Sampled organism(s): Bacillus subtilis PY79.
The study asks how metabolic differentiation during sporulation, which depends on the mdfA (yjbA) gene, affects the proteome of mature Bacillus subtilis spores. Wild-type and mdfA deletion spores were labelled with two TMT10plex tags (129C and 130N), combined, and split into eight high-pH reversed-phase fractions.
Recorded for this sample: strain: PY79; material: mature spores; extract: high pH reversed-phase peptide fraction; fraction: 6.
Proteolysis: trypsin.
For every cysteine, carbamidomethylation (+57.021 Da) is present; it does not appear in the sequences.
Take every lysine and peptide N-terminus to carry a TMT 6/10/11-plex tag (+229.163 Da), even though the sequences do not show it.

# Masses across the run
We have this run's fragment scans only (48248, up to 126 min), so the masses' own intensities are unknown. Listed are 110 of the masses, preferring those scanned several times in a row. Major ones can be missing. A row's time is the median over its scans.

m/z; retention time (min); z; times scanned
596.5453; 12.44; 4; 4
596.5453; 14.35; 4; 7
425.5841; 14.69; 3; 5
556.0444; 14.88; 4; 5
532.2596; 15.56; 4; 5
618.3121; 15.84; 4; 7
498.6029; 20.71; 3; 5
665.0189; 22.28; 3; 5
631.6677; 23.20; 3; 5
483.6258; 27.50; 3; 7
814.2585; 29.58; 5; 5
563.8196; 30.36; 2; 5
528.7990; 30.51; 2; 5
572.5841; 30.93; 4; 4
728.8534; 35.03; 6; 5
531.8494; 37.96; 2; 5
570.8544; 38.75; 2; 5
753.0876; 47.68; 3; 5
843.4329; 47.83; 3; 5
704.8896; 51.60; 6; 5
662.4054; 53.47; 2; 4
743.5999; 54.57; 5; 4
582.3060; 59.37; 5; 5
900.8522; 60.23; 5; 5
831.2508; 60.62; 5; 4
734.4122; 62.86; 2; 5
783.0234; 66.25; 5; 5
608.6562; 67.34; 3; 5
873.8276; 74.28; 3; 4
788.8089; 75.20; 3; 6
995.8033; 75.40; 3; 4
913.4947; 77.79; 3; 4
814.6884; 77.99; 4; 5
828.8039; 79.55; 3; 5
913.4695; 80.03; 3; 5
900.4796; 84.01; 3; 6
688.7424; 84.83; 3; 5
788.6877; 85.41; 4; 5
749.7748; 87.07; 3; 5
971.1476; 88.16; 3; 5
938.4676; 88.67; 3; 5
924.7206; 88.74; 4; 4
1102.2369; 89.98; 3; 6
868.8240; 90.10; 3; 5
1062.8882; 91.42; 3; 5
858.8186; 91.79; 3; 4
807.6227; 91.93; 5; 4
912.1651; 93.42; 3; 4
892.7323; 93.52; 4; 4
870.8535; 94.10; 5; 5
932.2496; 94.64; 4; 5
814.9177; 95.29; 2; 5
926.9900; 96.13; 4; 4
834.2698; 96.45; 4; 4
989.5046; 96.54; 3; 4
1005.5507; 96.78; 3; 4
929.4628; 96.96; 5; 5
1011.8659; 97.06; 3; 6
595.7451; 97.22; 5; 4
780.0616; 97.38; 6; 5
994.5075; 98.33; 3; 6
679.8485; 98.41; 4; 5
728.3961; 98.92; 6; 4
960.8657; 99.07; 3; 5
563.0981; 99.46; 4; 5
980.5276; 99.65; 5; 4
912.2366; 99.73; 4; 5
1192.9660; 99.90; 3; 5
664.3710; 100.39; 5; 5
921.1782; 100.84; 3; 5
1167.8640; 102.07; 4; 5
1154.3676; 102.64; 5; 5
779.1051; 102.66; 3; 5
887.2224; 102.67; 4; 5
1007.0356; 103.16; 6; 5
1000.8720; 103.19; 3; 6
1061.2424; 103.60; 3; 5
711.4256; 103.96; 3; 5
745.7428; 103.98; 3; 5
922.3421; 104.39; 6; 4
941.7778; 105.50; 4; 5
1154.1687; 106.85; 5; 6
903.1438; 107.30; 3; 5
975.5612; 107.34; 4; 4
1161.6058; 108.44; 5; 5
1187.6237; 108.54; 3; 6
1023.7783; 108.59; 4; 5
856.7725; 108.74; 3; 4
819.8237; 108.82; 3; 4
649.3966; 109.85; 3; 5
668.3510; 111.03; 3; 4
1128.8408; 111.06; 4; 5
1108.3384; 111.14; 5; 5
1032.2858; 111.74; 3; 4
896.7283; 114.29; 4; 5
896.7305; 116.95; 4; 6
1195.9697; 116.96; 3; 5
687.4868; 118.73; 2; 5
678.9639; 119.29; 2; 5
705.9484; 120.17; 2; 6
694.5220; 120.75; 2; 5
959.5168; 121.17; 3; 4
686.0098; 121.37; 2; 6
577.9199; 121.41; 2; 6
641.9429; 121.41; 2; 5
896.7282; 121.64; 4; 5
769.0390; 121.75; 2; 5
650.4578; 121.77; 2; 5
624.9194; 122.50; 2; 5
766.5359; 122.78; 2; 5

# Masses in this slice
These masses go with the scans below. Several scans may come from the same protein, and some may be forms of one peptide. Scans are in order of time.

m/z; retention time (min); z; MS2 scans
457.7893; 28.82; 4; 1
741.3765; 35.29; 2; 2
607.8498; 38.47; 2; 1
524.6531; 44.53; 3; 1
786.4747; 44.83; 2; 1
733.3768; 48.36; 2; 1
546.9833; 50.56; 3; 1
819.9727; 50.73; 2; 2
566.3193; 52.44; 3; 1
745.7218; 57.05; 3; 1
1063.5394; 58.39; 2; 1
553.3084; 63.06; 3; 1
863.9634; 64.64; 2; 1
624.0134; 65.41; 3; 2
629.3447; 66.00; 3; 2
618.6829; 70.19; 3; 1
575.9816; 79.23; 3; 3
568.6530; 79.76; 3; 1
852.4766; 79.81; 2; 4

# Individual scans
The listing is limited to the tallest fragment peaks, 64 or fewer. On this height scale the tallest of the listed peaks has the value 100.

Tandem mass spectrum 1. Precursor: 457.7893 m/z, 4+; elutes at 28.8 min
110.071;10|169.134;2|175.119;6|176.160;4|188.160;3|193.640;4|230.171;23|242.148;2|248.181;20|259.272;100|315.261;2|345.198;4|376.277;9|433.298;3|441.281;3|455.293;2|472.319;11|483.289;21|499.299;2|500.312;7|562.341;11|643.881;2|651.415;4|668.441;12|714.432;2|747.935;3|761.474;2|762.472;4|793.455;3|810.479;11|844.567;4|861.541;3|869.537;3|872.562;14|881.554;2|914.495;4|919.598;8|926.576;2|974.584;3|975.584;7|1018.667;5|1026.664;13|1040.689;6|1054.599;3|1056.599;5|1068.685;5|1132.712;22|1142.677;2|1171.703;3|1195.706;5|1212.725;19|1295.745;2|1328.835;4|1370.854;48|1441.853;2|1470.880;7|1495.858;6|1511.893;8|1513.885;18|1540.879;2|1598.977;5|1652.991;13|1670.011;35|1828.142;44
Peak assignments: b1^2 193.640, whole tag 230.171, b2-17^2 242.148, y1 376.277, a2 472.319, b2-17 483.289, b2 500.312, y3 562.341, b5-17 793.455, b5 810.479, y4 919.598, y5 1018.667, y6 1132.712, y8 1328.835, parent 1828.142
Peptide: RNPVNVKGEK, probability 0.99
Protein: Succinate dehydrogenase iron-sulfur subunit (sdhB, P08066)

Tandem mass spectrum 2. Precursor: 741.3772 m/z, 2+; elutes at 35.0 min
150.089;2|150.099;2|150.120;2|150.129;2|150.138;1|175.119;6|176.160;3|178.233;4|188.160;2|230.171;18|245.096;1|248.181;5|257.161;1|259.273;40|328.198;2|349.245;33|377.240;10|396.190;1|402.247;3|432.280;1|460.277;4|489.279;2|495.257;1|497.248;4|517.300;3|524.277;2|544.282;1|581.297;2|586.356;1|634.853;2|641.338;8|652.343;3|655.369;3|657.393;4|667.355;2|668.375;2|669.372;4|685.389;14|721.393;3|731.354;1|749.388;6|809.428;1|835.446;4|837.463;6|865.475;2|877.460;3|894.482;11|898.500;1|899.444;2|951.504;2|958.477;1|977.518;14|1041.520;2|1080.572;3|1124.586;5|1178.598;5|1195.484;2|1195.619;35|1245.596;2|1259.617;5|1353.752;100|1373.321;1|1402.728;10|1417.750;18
Peak assignments: y1 175.119, whole tag 230.171, y2-17 257.161, a1 349.245, b1 377.240, y3 402.247, b2-64 460.277, y4 489.279, b3-64 517.300, b2 524.277, b3 581.297, y6-64 669.372, b5-64 685.389, a5 721.393, b5 749.388, y8-64 837.463, y9-64 894.482, y9 958.477, y10-64 1041.520
Peptide: FM[+15.9949]GPAPM[+15.9949]SQVR, probability 0.90
Protein: Succinate dehydrogenase iron-sulfur subunit (sdhB, P08066)

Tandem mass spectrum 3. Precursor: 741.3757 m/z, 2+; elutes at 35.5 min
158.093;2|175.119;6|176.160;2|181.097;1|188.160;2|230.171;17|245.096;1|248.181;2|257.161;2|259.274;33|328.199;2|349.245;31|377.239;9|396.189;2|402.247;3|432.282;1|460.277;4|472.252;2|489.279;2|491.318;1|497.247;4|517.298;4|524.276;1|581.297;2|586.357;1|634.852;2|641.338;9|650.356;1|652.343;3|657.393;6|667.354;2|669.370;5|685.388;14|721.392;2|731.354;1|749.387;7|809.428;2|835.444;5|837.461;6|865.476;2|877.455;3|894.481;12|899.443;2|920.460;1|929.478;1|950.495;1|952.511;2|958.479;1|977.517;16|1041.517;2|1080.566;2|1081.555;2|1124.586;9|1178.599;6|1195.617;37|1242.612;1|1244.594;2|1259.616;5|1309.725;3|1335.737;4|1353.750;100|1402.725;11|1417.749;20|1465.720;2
The same precursor as scan 2. Shared peaks include scan 2's b1, b2, b3, b5, y1, y3, y4 and y9.
Peak assignments: y1-17 158.093, y1 175.119, whole tag 230.171, y2-17 257.161, a1 349.245, b1 377.239, y3 402.247, b2-64 460.277, y4-17 472.252, y4 489.279, b3-64 517.298, b2 524.276, b3 581.297, y6-64 669.370, b5-64 685.388, a5 721.392, b5 749.387, y8-64 837.461, y9-64 894.481, b7-64 929.478, y9 958.479, y10-64 1041.517
Peptide: FM[+15.9949]GPAPM[+15.9949]SQVR, probability 0.99
Protein: Succinate dehydrogenase iron-sulfur subunit (sdhB, P08066)

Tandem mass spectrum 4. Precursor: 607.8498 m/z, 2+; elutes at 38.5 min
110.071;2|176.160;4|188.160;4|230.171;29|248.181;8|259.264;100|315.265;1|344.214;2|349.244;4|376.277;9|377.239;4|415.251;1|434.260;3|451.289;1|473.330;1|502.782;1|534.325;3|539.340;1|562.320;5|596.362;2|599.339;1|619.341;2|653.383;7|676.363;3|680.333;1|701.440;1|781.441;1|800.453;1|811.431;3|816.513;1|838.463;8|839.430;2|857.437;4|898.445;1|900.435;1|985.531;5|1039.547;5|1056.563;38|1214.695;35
Peak assignments: whole tag 230.171, a1 349.244, y1 376.277, b1 377.239, b2 434.260, a3 534.325, y2 539.340, b3 562.320, y3 596.362, parent-17^2 599.339, b4 619.341, y4 653.383, b5 676.363, y5 781.441, a6 811.431, y6 838.463, b6 839.430, parent 1214.695
Peptide: FGQGGYK, probability 0.99
Protein: DNA topoisomerase 4 subunit B (parE, Q59192)

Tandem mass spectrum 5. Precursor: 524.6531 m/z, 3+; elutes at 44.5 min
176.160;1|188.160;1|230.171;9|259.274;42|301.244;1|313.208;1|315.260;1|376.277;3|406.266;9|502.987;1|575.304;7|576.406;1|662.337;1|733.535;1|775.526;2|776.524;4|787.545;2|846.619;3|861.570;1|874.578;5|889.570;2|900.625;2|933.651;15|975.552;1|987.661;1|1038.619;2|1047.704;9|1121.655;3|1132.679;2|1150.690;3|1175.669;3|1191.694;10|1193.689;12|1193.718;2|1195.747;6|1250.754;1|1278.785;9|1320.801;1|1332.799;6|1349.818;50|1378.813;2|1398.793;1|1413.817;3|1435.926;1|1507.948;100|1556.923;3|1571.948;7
Peak assignments: whole tag 230.171, y1 376.277, b3-64 575.304, b4-64 662.337, y2 733.535, y3 846.619, y4 933.651, b6-64 1132.679, y6 1195.747, parent 1571.948
Peptide: M[+15.9949]FDSLKK, probability 0.90
Protein: Succinate dehydrogenase iron-sulfur subunit (sdhB, P08066)

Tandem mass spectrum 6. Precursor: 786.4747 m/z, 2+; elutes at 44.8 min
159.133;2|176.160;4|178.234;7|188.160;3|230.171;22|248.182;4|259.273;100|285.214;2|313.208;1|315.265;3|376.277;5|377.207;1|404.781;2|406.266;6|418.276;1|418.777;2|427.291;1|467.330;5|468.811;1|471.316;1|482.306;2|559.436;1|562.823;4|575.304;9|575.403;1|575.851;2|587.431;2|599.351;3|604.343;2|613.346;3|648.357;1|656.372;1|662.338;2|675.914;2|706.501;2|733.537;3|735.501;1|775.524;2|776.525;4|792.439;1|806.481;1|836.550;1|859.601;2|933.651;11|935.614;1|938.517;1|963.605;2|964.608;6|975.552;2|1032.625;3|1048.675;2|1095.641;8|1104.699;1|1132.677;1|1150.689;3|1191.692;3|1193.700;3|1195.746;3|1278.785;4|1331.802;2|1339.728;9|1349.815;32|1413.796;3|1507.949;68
The same neutral mass as scan 5, at another charge and at about the same time. Shared peaks include scan 5's y1, y2, y4 and y6.
Peak assignments: whole tag 230.171, y1 376.277, b1 377.207, y4^2 467.330, b3-64 575.304, b4-64 662.338, y2 733.537, y4 933.651, y5 1048.675, b6-64 1132.677, y6 1195.746
Peptide: M[+15.9949]FDSLKK, probability 0.90
Protein: Succinate dehydrogenase iron-sulfur subunit (sdhB, P08066)

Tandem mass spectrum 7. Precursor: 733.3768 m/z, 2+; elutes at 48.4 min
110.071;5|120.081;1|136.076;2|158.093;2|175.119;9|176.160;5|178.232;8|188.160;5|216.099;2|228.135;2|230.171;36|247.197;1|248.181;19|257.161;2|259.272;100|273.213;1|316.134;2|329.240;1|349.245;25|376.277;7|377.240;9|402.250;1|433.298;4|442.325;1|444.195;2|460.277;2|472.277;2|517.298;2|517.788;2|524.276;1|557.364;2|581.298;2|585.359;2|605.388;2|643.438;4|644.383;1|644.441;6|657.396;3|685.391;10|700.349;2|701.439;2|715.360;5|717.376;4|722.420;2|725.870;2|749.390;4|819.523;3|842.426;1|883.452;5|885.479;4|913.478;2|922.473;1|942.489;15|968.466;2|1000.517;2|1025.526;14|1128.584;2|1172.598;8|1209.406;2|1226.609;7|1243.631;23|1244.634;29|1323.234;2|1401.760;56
Relative to scan 3, this peptide measures about 16.00 Da lighter. Shared peaks include scan 3's b1, b2, b3, b5, y1 and y3. Moved by the same mass: that scan's y9 to 942.489.
Peak assignments: imm(F) 120.081, y1-17 158.093, y1 175.119, whole tag 230.171, y2-17 257.161, a1 349.245, b1 377.240, y3 402.250, b2-64 460.277, b3-64 517.298, b2 524.276, b3 581.298, b5-64 685.391, y6-17 700.349, y6 717.376, b5 749.390, y8 885.479, y9 942.489, b8-64 1000.517, y10-64 1025.526, b9-64 1128.584
Peptide: FM[+15.9949]GPAPMSQVR, probability 0.99
Protein: Succinate dehydrogenase iron-sulfur subunit (sdhB, P08066)
Probably mixed in: AGNIHVPIGK, 2+, precursor 732.46. Ions: y1 376.277, y2 433.298, b3 472.277, b4 585.359, y4 643.438, b5 722.420

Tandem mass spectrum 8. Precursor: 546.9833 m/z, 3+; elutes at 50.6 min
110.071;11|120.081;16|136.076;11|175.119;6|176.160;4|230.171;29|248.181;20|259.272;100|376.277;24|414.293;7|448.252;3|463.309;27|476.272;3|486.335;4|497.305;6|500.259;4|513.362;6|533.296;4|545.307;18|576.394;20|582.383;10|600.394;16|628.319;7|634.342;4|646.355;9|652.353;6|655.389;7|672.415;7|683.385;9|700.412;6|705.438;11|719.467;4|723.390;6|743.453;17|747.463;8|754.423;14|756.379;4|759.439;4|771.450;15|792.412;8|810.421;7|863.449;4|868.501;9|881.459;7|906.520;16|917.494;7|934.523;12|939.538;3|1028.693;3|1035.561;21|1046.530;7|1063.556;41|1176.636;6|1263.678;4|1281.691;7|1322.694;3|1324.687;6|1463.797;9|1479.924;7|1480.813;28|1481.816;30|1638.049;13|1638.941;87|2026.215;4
Peak assignments: imm(Y) 136.076, whole tag 230.171, y1 376.277, y2 463.309, a2 486.335, b2-17 497.305, y3 576.394, a3 672.415, b3-17 683.385, b3 700.412, y4 705.438, a4 743.453, b4-17 754.423, b4 771.450, y5 868.501, b5-17 917.494, y6 939.538, a6 1035.561, b6-17 1046.530, b6 1063.556, b7 1176.636, b8 1263.678, parent 1638.941
Peptide: RQWAYELSK, probability 0.99
Protein: Succinate dehydrogenase iron-sulfur subunit (sdhB, P08066)

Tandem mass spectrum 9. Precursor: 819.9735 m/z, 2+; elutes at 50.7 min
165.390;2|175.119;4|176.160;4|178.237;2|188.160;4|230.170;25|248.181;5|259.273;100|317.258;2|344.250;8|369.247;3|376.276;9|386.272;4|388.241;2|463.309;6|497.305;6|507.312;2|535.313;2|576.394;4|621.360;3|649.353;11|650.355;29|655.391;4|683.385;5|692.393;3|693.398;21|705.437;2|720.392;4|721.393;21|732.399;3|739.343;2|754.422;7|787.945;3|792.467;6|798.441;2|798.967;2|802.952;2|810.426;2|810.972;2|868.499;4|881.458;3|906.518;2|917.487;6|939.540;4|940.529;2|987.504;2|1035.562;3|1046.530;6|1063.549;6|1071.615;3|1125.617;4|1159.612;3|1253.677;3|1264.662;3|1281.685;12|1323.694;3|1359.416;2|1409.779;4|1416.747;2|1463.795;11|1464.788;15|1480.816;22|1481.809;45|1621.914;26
Same neutral mass as scan 8, at another charge and at about the same time. Shared peaks include that scan's b6, y1, y2, y3, y4, y5 and y6.
Peak assignments: whole tag 230.170, y1 376.276, b1 386.272, y2 463.309, b2-17 497.305, y3 576.394, b3-17 683.385, y4 705.437, b4-17 754.422, parent-18^2 810.972, y5 868.499, b5-17 917.487, y6 939.540, a6 1035.562, b6-17 1046.530, b6 1063.549, y7 1125.617, b7-17 1159.612, y8 1253.677
Peptide: RQWAYELSK, probability 0.99
Protein: Succinate dehydrogenase iron-sulfur subunit (sdhB, P08066)

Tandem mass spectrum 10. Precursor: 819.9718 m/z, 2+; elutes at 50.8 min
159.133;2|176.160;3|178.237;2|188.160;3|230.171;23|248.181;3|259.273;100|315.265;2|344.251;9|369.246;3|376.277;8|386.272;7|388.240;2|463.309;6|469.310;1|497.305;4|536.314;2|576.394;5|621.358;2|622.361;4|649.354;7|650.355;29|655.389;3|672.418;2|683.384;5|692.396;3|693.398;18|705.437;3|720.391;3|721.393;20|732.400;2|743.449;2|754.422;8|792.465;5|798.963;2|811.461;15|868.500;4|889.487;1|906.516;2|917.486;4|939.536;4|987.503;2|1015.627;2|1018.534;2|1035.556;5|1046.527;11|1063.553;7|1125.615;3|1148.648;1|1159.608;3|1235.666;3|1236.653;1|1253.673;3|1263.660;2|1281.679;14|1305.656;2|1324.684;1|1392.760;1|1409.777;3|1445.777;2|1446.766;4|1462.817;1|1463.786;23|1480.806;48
Same neutral mass as scan 8, at another charge and at about the same time. The peaks in common include scan 8's b6, b8, y1, y2, y3, y4, y5 and y6.
Peak assignments: whole tag 230.171, y1 376.277, b1 386.272, y2 463.309, b2-17 497.305, y3 576.394, a3 672.418, b3-17 683.384, y4 705.437, b4-17 754.422, parent-17^2 811.461, y5 868.500, b5-17 917.486, y6 939.536, a6 1035.556, b6-17 1046.527, b6 1063.553, y7 1125.615, b7-17 1159.608, y8-18 1235.666, y8-17 1236.653, y8 1253.673, b8 1263.660
Peptide: RQWAYELSK, probability 0.99
Protein: Succinate dehydrogenase iron-sulfur subunit (sdhB, P08066)

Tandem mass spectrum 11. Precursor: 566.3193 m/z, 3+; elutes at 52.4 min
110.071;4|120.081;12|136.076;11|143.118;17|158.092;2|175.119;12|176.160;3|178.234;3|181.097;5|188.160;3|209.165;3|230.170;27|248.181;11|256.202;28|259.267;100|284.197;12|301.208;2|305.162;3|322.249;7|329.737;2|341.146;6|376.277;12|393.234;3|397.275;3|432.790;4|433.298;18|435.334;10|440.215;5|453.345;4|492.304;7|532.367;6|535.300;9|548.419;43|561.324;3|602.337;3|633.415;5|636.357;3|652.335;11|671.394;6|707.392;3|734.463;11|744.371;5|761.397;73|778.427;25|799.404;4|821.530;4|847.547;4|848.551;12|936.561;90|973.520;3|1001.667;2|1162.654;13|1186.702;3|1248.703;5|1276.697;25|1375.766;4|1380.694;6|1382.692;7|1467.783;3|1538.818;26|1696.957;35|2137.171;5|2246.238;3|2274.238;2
Peak assignments: imm(F) 120.081, imm(Y) 136.076, y1-17 158.092, y1 175.119, whole tag 230.170, b1 301.208, y2-17 305.162, b2^2 329.737, internal-PEN 341.146, internal-PENV 440.215, y4 535.300, internal-KYD 636.357, y6-17 744.371, y6 761.397, b3 821.530, b4 936.561, b6 1162.654, a7 1248.703, b7 1276.697, b8 1375.766, parent 1696.957
Peptide: AKYDPENVFR, probability 0.99
Protein: Uncharacterized FAD-linked oxidoreductase YvdP (yvdP, O06997)

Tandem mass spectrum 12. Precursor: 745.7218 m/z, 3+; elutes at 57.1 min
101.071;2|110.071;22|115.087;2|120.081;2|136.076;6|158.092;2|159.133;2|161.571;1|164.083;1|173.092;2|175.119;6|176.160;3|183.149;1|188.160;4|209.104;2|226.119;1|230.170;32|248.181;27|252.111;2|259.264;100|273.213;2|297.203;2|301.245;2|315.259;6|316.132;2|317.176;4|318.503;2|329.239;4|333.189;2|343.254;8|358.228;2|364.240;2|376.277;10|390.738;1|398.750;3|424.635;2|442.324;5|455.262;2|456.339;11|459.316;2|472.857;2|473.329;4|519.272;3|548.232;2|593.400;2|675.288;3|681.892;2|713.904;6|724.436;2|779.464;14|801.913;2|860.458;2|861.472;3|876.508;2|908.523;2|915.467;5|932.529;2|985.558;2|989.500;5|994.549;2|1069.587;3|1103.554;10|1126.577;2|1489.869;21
Peak assignments: imm(Q) 101.071, imm(H) 110.071, y1-17 158.092, y1 175.119, whole tag 230.170, b3^2 297.203, a1 315.259, y3 333.189, b1 343.254, b2 456.339, y4 519.272, b3 593.400, b5 779.464, b12^2 801.913, y7 860.458, y8 989.500, b7 994.549, y9 1103.554
Peptide: IIHADQSHNEDLLWASR picked at isotope +1, probability 0.99
Protein: Uncharacterized FAD-linked oxidoreductase YvdP (yvdP, O06997)

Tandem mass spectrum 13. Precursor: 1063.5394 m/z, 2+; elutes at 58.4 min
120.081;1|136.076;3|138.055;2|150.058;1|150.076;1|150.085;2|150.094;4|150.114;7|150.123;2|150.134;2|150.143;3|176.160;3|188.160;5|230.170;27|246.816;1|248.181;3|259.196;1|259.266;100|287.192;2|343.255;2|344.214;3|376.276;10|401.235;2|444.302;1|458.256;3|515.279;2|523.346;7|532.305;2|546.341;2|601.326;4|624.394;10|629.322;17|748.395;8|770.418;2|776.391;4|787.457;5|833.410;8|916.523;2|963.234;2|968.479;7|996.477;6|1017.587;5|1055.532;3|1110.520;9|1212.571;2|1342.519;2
Peak assignments: imm(F) 120.081, imm(Y) 136.076, whole tag 230.170, a1 259.196, b1 287.192, b2 344.214, y1 376.276, b3 401.235, b4 458.256, b5 515.279, y2 523.346, a6 601.326, y3 624.394, b6 629.322, a7 748.395, b7 776.391, y4 787.457, b8 833.410, a9 968.479, b9 996.477, b10 1110.520
Peptide: GGGGGNFGYNTQYTFK, probability 0.99
Protein: Uncharacterized FAD-linked oxidoreductase YvdP (yvdP, O06997)

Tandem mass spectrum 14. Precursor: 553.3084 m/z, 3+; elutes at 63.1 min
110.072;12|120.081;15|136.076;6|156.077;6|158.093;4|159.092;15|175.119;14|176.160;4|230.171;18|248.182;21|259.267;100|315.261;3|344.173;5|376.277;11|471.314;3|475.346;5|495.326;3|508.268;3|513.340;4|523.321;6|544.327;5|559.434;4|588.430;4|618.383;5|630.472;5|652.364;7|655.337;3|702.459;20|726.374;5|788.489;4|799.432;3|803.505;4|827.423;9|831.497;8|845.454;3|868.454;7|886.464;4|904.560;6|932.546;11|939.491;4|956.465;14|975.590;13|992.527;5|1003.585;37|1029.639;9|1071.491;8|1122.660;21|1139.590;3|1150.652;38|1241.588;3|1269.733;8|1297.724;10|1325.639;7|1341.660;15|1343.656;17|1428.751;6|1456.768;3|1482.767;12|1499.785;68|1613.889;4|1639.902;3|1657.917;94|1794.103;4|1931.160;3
Peak assignments: imm(F) 120.081, y1-17 158.093, imm(W) 159.092, y1 175.119, whole tag 230.171, y2-17 344.173, y3 508.268, a1 559.434, y4 655.337, b2 702.459, y5 726.374, a3 803.505, y6 827.423, b3 831.497, b4 932.546, y7 956.465, a5 975.590, b5 1003.585, y8 1071.491, a6 1122.660, b6 1150.652, a7 1269.733, b7 1297.724, parent 1657.917
Peptide: KDETAFFWR, probability 0.99
Protein: Uncharacterized FAD-linked oxidoreductase YvdP (yvdP, O06997)

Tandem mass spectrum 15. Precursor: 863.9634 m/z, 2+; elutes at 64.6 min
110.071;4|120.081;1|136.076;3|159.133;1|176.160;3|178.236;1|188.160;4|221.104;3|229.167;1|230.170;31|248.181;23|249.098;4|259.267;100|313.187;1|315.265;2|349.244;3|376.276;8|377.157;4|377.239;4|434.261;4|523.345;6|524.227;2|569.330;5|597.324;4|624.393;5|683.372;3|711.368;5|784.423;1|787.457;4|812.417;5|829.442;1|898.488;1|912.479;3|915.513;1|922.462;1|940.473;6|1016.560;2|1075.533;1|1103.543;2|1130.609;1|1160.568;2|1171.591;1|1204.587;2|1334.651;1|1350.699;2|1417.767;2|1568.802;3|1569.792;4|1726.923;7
Against scan 13, this peptide measures about 399.15 Da lighter. Recurring here: that scan's y1, y2, y3 and y4. Moved by the same mass: scan 13's b7 to 377.239 (b1 here), b8 to 434.261 (b2 here), b9 to 597.324 (b3 here), b10 to 711.368 (b4 here).
Peak assignments: imm(F) 120.081, imm(Y) 136.076, whole tag 230.170, a1 349.244, y1 376.276, b1 377.239, b2 434.261, y2 523.345, a3 569.330, b3 597.324, y3 624.393, a4 683.372, b4 711.368, a5 784.423, y4 787.457, b5 812.417, y5-17 898.488, a6 912.479, y5 915.513, b6-18 922.462, b6 940.473, y6 1016.560, b7 1103.543, y7 1130.609, b8 1204.587, y9 1350.699, parent 1726.923
Peptide: FGYNTQYTFK, probability 0.99
Protein: Uncharacterized FAD-linked oxidoreductase YvdP (yvdP, O06997)

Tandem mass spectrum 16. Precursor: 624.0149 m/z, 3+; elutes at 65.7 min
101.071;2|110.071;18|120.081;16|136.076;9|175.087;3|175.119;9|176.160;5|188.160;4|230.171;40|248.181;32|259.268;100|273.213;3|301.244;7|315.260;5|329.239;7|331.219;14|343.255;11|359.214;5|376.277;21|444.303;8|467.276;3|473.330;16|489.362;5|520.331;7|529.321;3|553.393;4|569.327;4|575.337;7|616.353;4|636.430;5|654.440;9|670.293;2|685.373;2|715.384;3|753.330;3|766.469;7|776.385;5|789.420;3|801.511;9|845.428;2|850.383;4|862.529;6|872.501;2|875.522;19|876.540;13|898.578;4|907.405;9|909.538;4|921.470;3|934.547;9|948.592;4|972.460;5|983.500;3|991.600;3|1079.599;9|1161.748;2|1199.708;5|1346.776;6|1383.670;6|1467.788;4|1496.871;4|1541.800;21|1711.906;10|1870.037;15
Peak assignments: imm(F) 120.081, y1 175.119, whole tag 230.171, a1 301.244, b1 329.239, b4 898.578, y7 972.460, b7 1199.708, b8 1346.776, y10 1541.800, parent 1870.037
Peptide: VPKDETAFFW[+15.9949]R, probability 0.35
Protein: Uncharacterized FAD-linked oxidoreductase YvdP (yvdP, O06997), if the peptide is right

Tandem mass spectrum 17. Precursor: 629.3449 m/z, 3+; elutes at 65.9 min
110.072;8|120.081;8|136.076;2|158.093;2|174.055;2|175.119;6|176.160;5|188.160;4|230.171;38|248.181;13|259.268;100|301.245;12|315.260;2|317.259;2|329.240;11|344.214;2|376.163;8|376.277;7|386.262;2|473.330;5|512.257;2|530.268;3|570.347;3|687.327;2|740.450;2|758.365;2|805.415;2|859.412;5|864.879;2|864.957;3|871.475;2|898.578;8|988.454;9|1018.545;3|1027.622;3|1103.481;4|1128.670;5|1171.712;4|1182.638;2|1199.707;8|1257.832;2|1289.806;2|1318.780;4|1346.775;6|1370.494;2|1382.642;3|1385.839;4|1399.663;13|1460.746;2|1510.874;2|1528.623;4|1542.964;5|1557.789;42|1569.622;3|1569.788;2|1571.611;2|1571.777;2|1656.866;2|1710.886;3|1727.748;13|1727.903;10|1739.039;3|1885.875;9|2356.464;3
Peak assignments: imm(F) 120.081, y1-17 158.093, y1 175.119, whole tag 230.171, a1 301.245, b1 329.240, y2-17 376.163, internal-PKD 570.347, y4 687.327, y5 758.365, y6 859.412, internal-PKDETA 871.475, b4 898.578, y7 988.454, b5 1027.622, y8 1103.481, b6 1128.670, a7 1171.712, b7 1199.707, a8 1318.780, b8 1346.775, y9 1460.746, y10 1557.789
Peptide: VPKDETAFFW[+31.9898]R, probability 0.90
Protein: Uncharacterized FAD-linked oxidoreductase YvdP (yvdP, O06997)

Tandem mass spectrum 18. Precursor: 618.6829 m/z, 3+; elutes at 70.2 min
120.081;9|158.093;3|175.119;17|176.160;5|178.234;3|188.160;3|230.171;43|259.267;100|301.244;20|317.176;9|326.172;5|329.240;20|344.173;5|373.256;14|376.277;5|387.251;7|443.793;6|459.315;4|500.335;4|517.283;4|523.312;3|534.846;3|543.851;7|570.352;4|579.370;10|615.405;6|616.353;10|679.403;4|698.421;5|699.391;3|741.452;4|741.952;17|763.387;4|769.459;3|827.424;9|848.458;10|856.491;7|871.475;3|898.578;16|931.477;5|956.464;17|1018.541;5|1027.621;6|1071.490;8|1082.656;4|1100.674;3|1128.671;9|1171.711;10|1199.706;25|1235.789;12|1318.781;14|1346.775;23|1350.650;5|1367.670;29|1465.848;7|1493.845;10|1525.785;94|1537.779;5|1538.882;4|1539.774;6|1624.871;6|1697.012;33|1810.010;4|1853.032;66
Relative to scan 17, the neutral mass is about 31.99 Da lighter. Shared peaks include scan 17's b1, b4, b5, b6, b7, b8 and y1. Shifted by that mass: that scan's y6 to 827.424, y7 to 956.464, y8 to 1071.490.
Peak assignments: imm(F) 120.081, y1-17 158.093, y1 175.119, whole tag 230.171, a1 301.244, b1 329.240, y2-17 344.173, internal-PKDE 699.391, y6 827.424, internal-PKDETA 871.475, b4 898.578, y7 956.464, b5 1027.621, y8 1071.490, a6 1100.674, b6 1128.671, a7 1171.711, b7 1199.706, a8 1318.781, b8 1346.775, a9 1465.848, b9 1493.845
Peptide: VPKDETAFFWR, probability 0.99
Protein: Uncharacterized FAD-linked oxidoreductase YvdP (yvdP, O06997)
Probably mixed in: GKELLSAPLDVVR, 3+, precursor 619.05. Ions: y3 373.256, y6 698.421, y7 769.459, y8 856.491, y10 1082.656

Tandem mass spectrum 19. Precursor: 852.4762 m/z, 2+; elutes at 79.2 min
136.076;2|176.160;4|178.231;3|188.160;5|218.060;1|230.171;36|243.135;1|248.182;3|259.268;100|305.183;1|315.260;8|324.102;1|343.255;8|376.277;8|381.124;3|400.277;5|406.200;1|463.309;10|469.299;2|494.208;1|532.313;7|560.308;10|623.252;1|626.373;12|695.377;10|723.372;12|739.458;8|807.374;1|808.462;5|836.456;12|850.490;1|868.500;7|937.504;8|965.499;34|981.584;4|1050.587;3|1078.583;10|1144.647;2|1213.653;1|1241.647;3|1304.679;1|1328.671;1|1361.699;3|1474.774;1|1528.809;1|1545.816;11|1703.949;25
Peak assignments: imm(Y) 136.076, internal-GC 218.060, whole tag 230.171, internal-LE 243.135, a1 315.260, internal-CY 324.102, b1 343.255, y1 376.277, internal-GCY 381.124, b2 400.277, internal-YLE 406.200, y2 463.309, internal-GCYL 494.208, a3 532.313, b3 560.308, y3 626.373, a4 695.377, b4 723.372, y4 739.458, a5 808.462, b5 836.456, y5-18 850.490, y5 868.500, a6 937.504, b6 965.499, y6 981.584, a7 1050.587, b7 1078.583, y7 1144.647, a8 1213.653, b8 1241.647, y8 1304.679, b9 1328.671, y9 1361.699, parent 1703.949
Peptide: LGCYLEIYSK, probability 0.99
Protein: Uncharacterized FAD-linked oxidoreductase YvdP (yvdP, O06997)

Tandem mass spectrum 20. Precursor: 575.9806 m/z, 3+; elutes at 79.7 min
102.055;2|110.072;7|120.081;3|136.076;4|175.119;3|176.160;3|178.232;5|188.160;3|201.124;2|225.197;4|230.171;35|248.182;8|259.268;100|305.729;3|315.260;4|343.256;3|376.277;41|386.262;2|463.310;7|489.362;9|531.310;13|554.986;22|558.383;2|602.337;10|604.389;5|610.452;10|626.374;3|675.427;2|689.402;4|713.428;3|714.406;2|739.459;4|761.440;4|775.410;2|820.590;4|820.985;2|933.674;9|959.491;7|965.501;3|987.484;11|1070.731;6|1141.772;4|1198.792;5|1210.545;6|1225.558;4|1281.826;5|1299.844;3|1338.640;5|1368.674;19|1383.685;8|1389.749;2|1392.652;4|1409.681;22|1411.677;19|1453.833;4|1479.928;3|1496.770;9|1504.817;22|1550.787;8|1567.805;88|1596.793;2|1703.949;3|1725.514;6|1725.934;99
Peak assignments: imm(Y) 136.076, whole tag 230.171, a1 315.260, b1 343.256, y1 376.277, y2 463.310, y3 626.374, y4 739.459, a6 959.491, b6 987.484, y9 1383.685, parent 1725.934
Peptide: LGCYLEIYSK plus a sodium ion in place of a proton (+21.982 Da), site not determined, probability 0.40
Protein: Uncharacterized FAD-linked oxidoreductase YvdP (yvdP, O06997), if the peptide is right

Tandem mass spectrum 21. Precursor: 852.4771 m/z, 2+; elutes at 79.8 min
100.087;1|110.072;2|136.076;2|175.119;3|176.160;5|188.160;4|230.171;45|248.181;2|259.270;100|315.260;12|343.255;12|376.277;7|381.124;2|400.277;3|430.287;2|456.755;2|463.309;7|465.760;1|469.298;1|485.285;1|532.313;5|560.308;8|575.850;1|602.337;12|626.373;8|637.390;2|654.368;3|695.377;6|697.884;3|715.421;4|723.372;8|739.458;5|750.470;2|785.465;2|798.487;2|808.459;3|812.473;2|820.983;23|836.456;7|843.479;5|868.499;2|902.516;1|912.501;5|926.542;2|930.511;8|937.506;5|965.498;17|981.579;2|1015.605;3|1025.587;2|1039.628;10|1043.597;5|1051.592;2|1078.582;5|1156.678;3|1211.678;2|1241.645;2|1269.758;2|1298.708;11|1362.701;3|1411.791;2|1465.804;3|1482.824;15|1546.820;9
Same precursor as scan 19. Recurring here: scan 19's b7, b8, y1, y2, y3, y4, y5 and y6.
Peak assignments: imm(Y) 136.076, whole tag 230.171, a1 315.260, b1 343.255, y1 376.277, internal-GCY 381.124, b2 400.277, y2 463.309, a3 532.313, b3 560.308, y3 626.373, a4 695.377, b4 723.372, y4 739.458, a5 808.459, b5 836.456, parent-18^2 843.479, y5 868.499, a6 937.506, b6 965.498, y6 981.579, b7 1078.582, b8 1241.645
Peptide: LGCYLEIYSK, probability 0.99
Protein: Uncharacterized FAD-linked oxidoreductase YvdP (yvdP, O06997)

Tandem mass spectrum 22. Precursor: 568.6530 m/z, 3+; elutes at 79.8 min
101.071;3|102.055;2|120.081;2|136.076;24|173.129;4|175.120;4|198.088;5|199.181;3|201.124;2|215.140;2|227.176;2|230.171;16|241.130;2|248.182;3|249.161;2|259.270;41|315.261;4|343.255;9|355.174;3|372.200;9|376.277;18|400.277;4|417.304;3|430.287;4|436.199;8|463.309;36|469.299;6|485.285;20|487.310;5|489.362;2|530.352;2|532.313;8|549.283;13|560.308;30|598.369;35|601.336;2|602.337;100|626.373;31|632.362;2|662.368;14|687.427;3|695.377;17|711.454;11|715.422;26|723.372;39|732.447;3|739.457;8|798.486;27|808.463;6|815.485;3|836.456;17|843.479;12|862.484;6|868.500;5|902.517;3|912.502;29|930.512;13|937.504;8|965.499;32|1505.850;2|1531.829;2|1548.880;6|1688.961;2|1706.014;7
The same neutral mass as scan 19, at another charge. The peaks in common include scan 19's b4, b5, b6, y1, y2, y3, y4 and y5.
Peak assignments: imm(E) 102.055, imm(Y) 136.076, whole tag 230.171, a1 315.261, b1 343.255, y1 376.277, b2 400.277, y2 463.309, a3 532.313, b3 560.308, y3 626.373, a4 695.377, b4 723.372, y4 739.457, a5 808.463, b5 836.456, y5 868.500, a6 937.504, b6 965.499
Peptide: LGCYLEIYSK, probability 0.99
Protein: Uncharacterized FAD-linked oxidoreductase YvdP (yvdP, O06997)

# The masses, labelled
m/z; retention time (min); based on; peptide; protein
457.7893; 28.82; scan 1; RNPVNVKGEK; sdhB
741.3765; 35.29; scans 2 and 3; FM[+15.9949]GPAPM[+15.9949]SQVR; sdhB
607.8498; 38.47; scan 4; FGQGGYK; parE
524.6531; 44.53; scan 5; M[+15.9949]FDSLKK; sdhB
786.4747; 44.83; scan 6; M[+15.9949]FDSLKK; sdhB
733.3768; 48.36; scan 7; FM[+15.9949]GPAPMSQVR; sdhB
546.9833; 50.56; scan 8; RQWAYELSK; sdhB
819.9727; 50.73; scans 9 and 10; RQWAYELSK; sdhB
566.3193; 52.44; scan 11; AKYDPENVFR; yvdP
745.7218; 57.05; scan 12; IIHADQSHNEDLLWASR picked at isotope +1; yvdP
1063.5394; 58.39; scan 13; GGGGGNFGYNTQYTFK; yvdP
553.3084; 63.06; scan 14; KDETAFFWR; yvdP
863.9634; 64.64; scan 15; FGYNTQYTFK; yvdP
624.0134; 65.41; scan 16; VPKDETAFFW[+15.9949]R (only a guess); yvdP, if the peptide is right
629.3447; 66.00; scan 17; VPKDETAFFW[+31.9898]R; yvdP
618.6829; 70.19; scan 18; VPKDETAFFWR; yvdP
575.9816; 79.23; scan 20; LGCYLEIYSK + a sodium ion in place of a proton (+21.982 Da) (site open) (only a guess); yvdP, if the peptide is right
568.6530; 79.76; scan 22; LGCYLEIYSK; yvdP
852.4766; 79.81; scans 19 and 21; LGCYLEIYSK; yvdP

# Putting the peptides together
- Scans 1, 2, 3, 5, 6, 7, 8, 9 and 10: 4 peptides of Succinate dehydrogenase iron-sulfur subunit (sdhB, P08066). These scans cover residues 45-54, 116-122, 146-154 and 174-184 of its 253 residues.
- Scans 11, 12, 13, 14, 15, 17, 18, 19, 21 and 22: 7 peptides of Uncharacterized FAD-linked oxidoreductase YvdP (yvdP, O06997). These scans cover residues 165-197, 235-244, 351-361 and 429-438 of its 447 residues. Scans 16 and 20 may belong here too.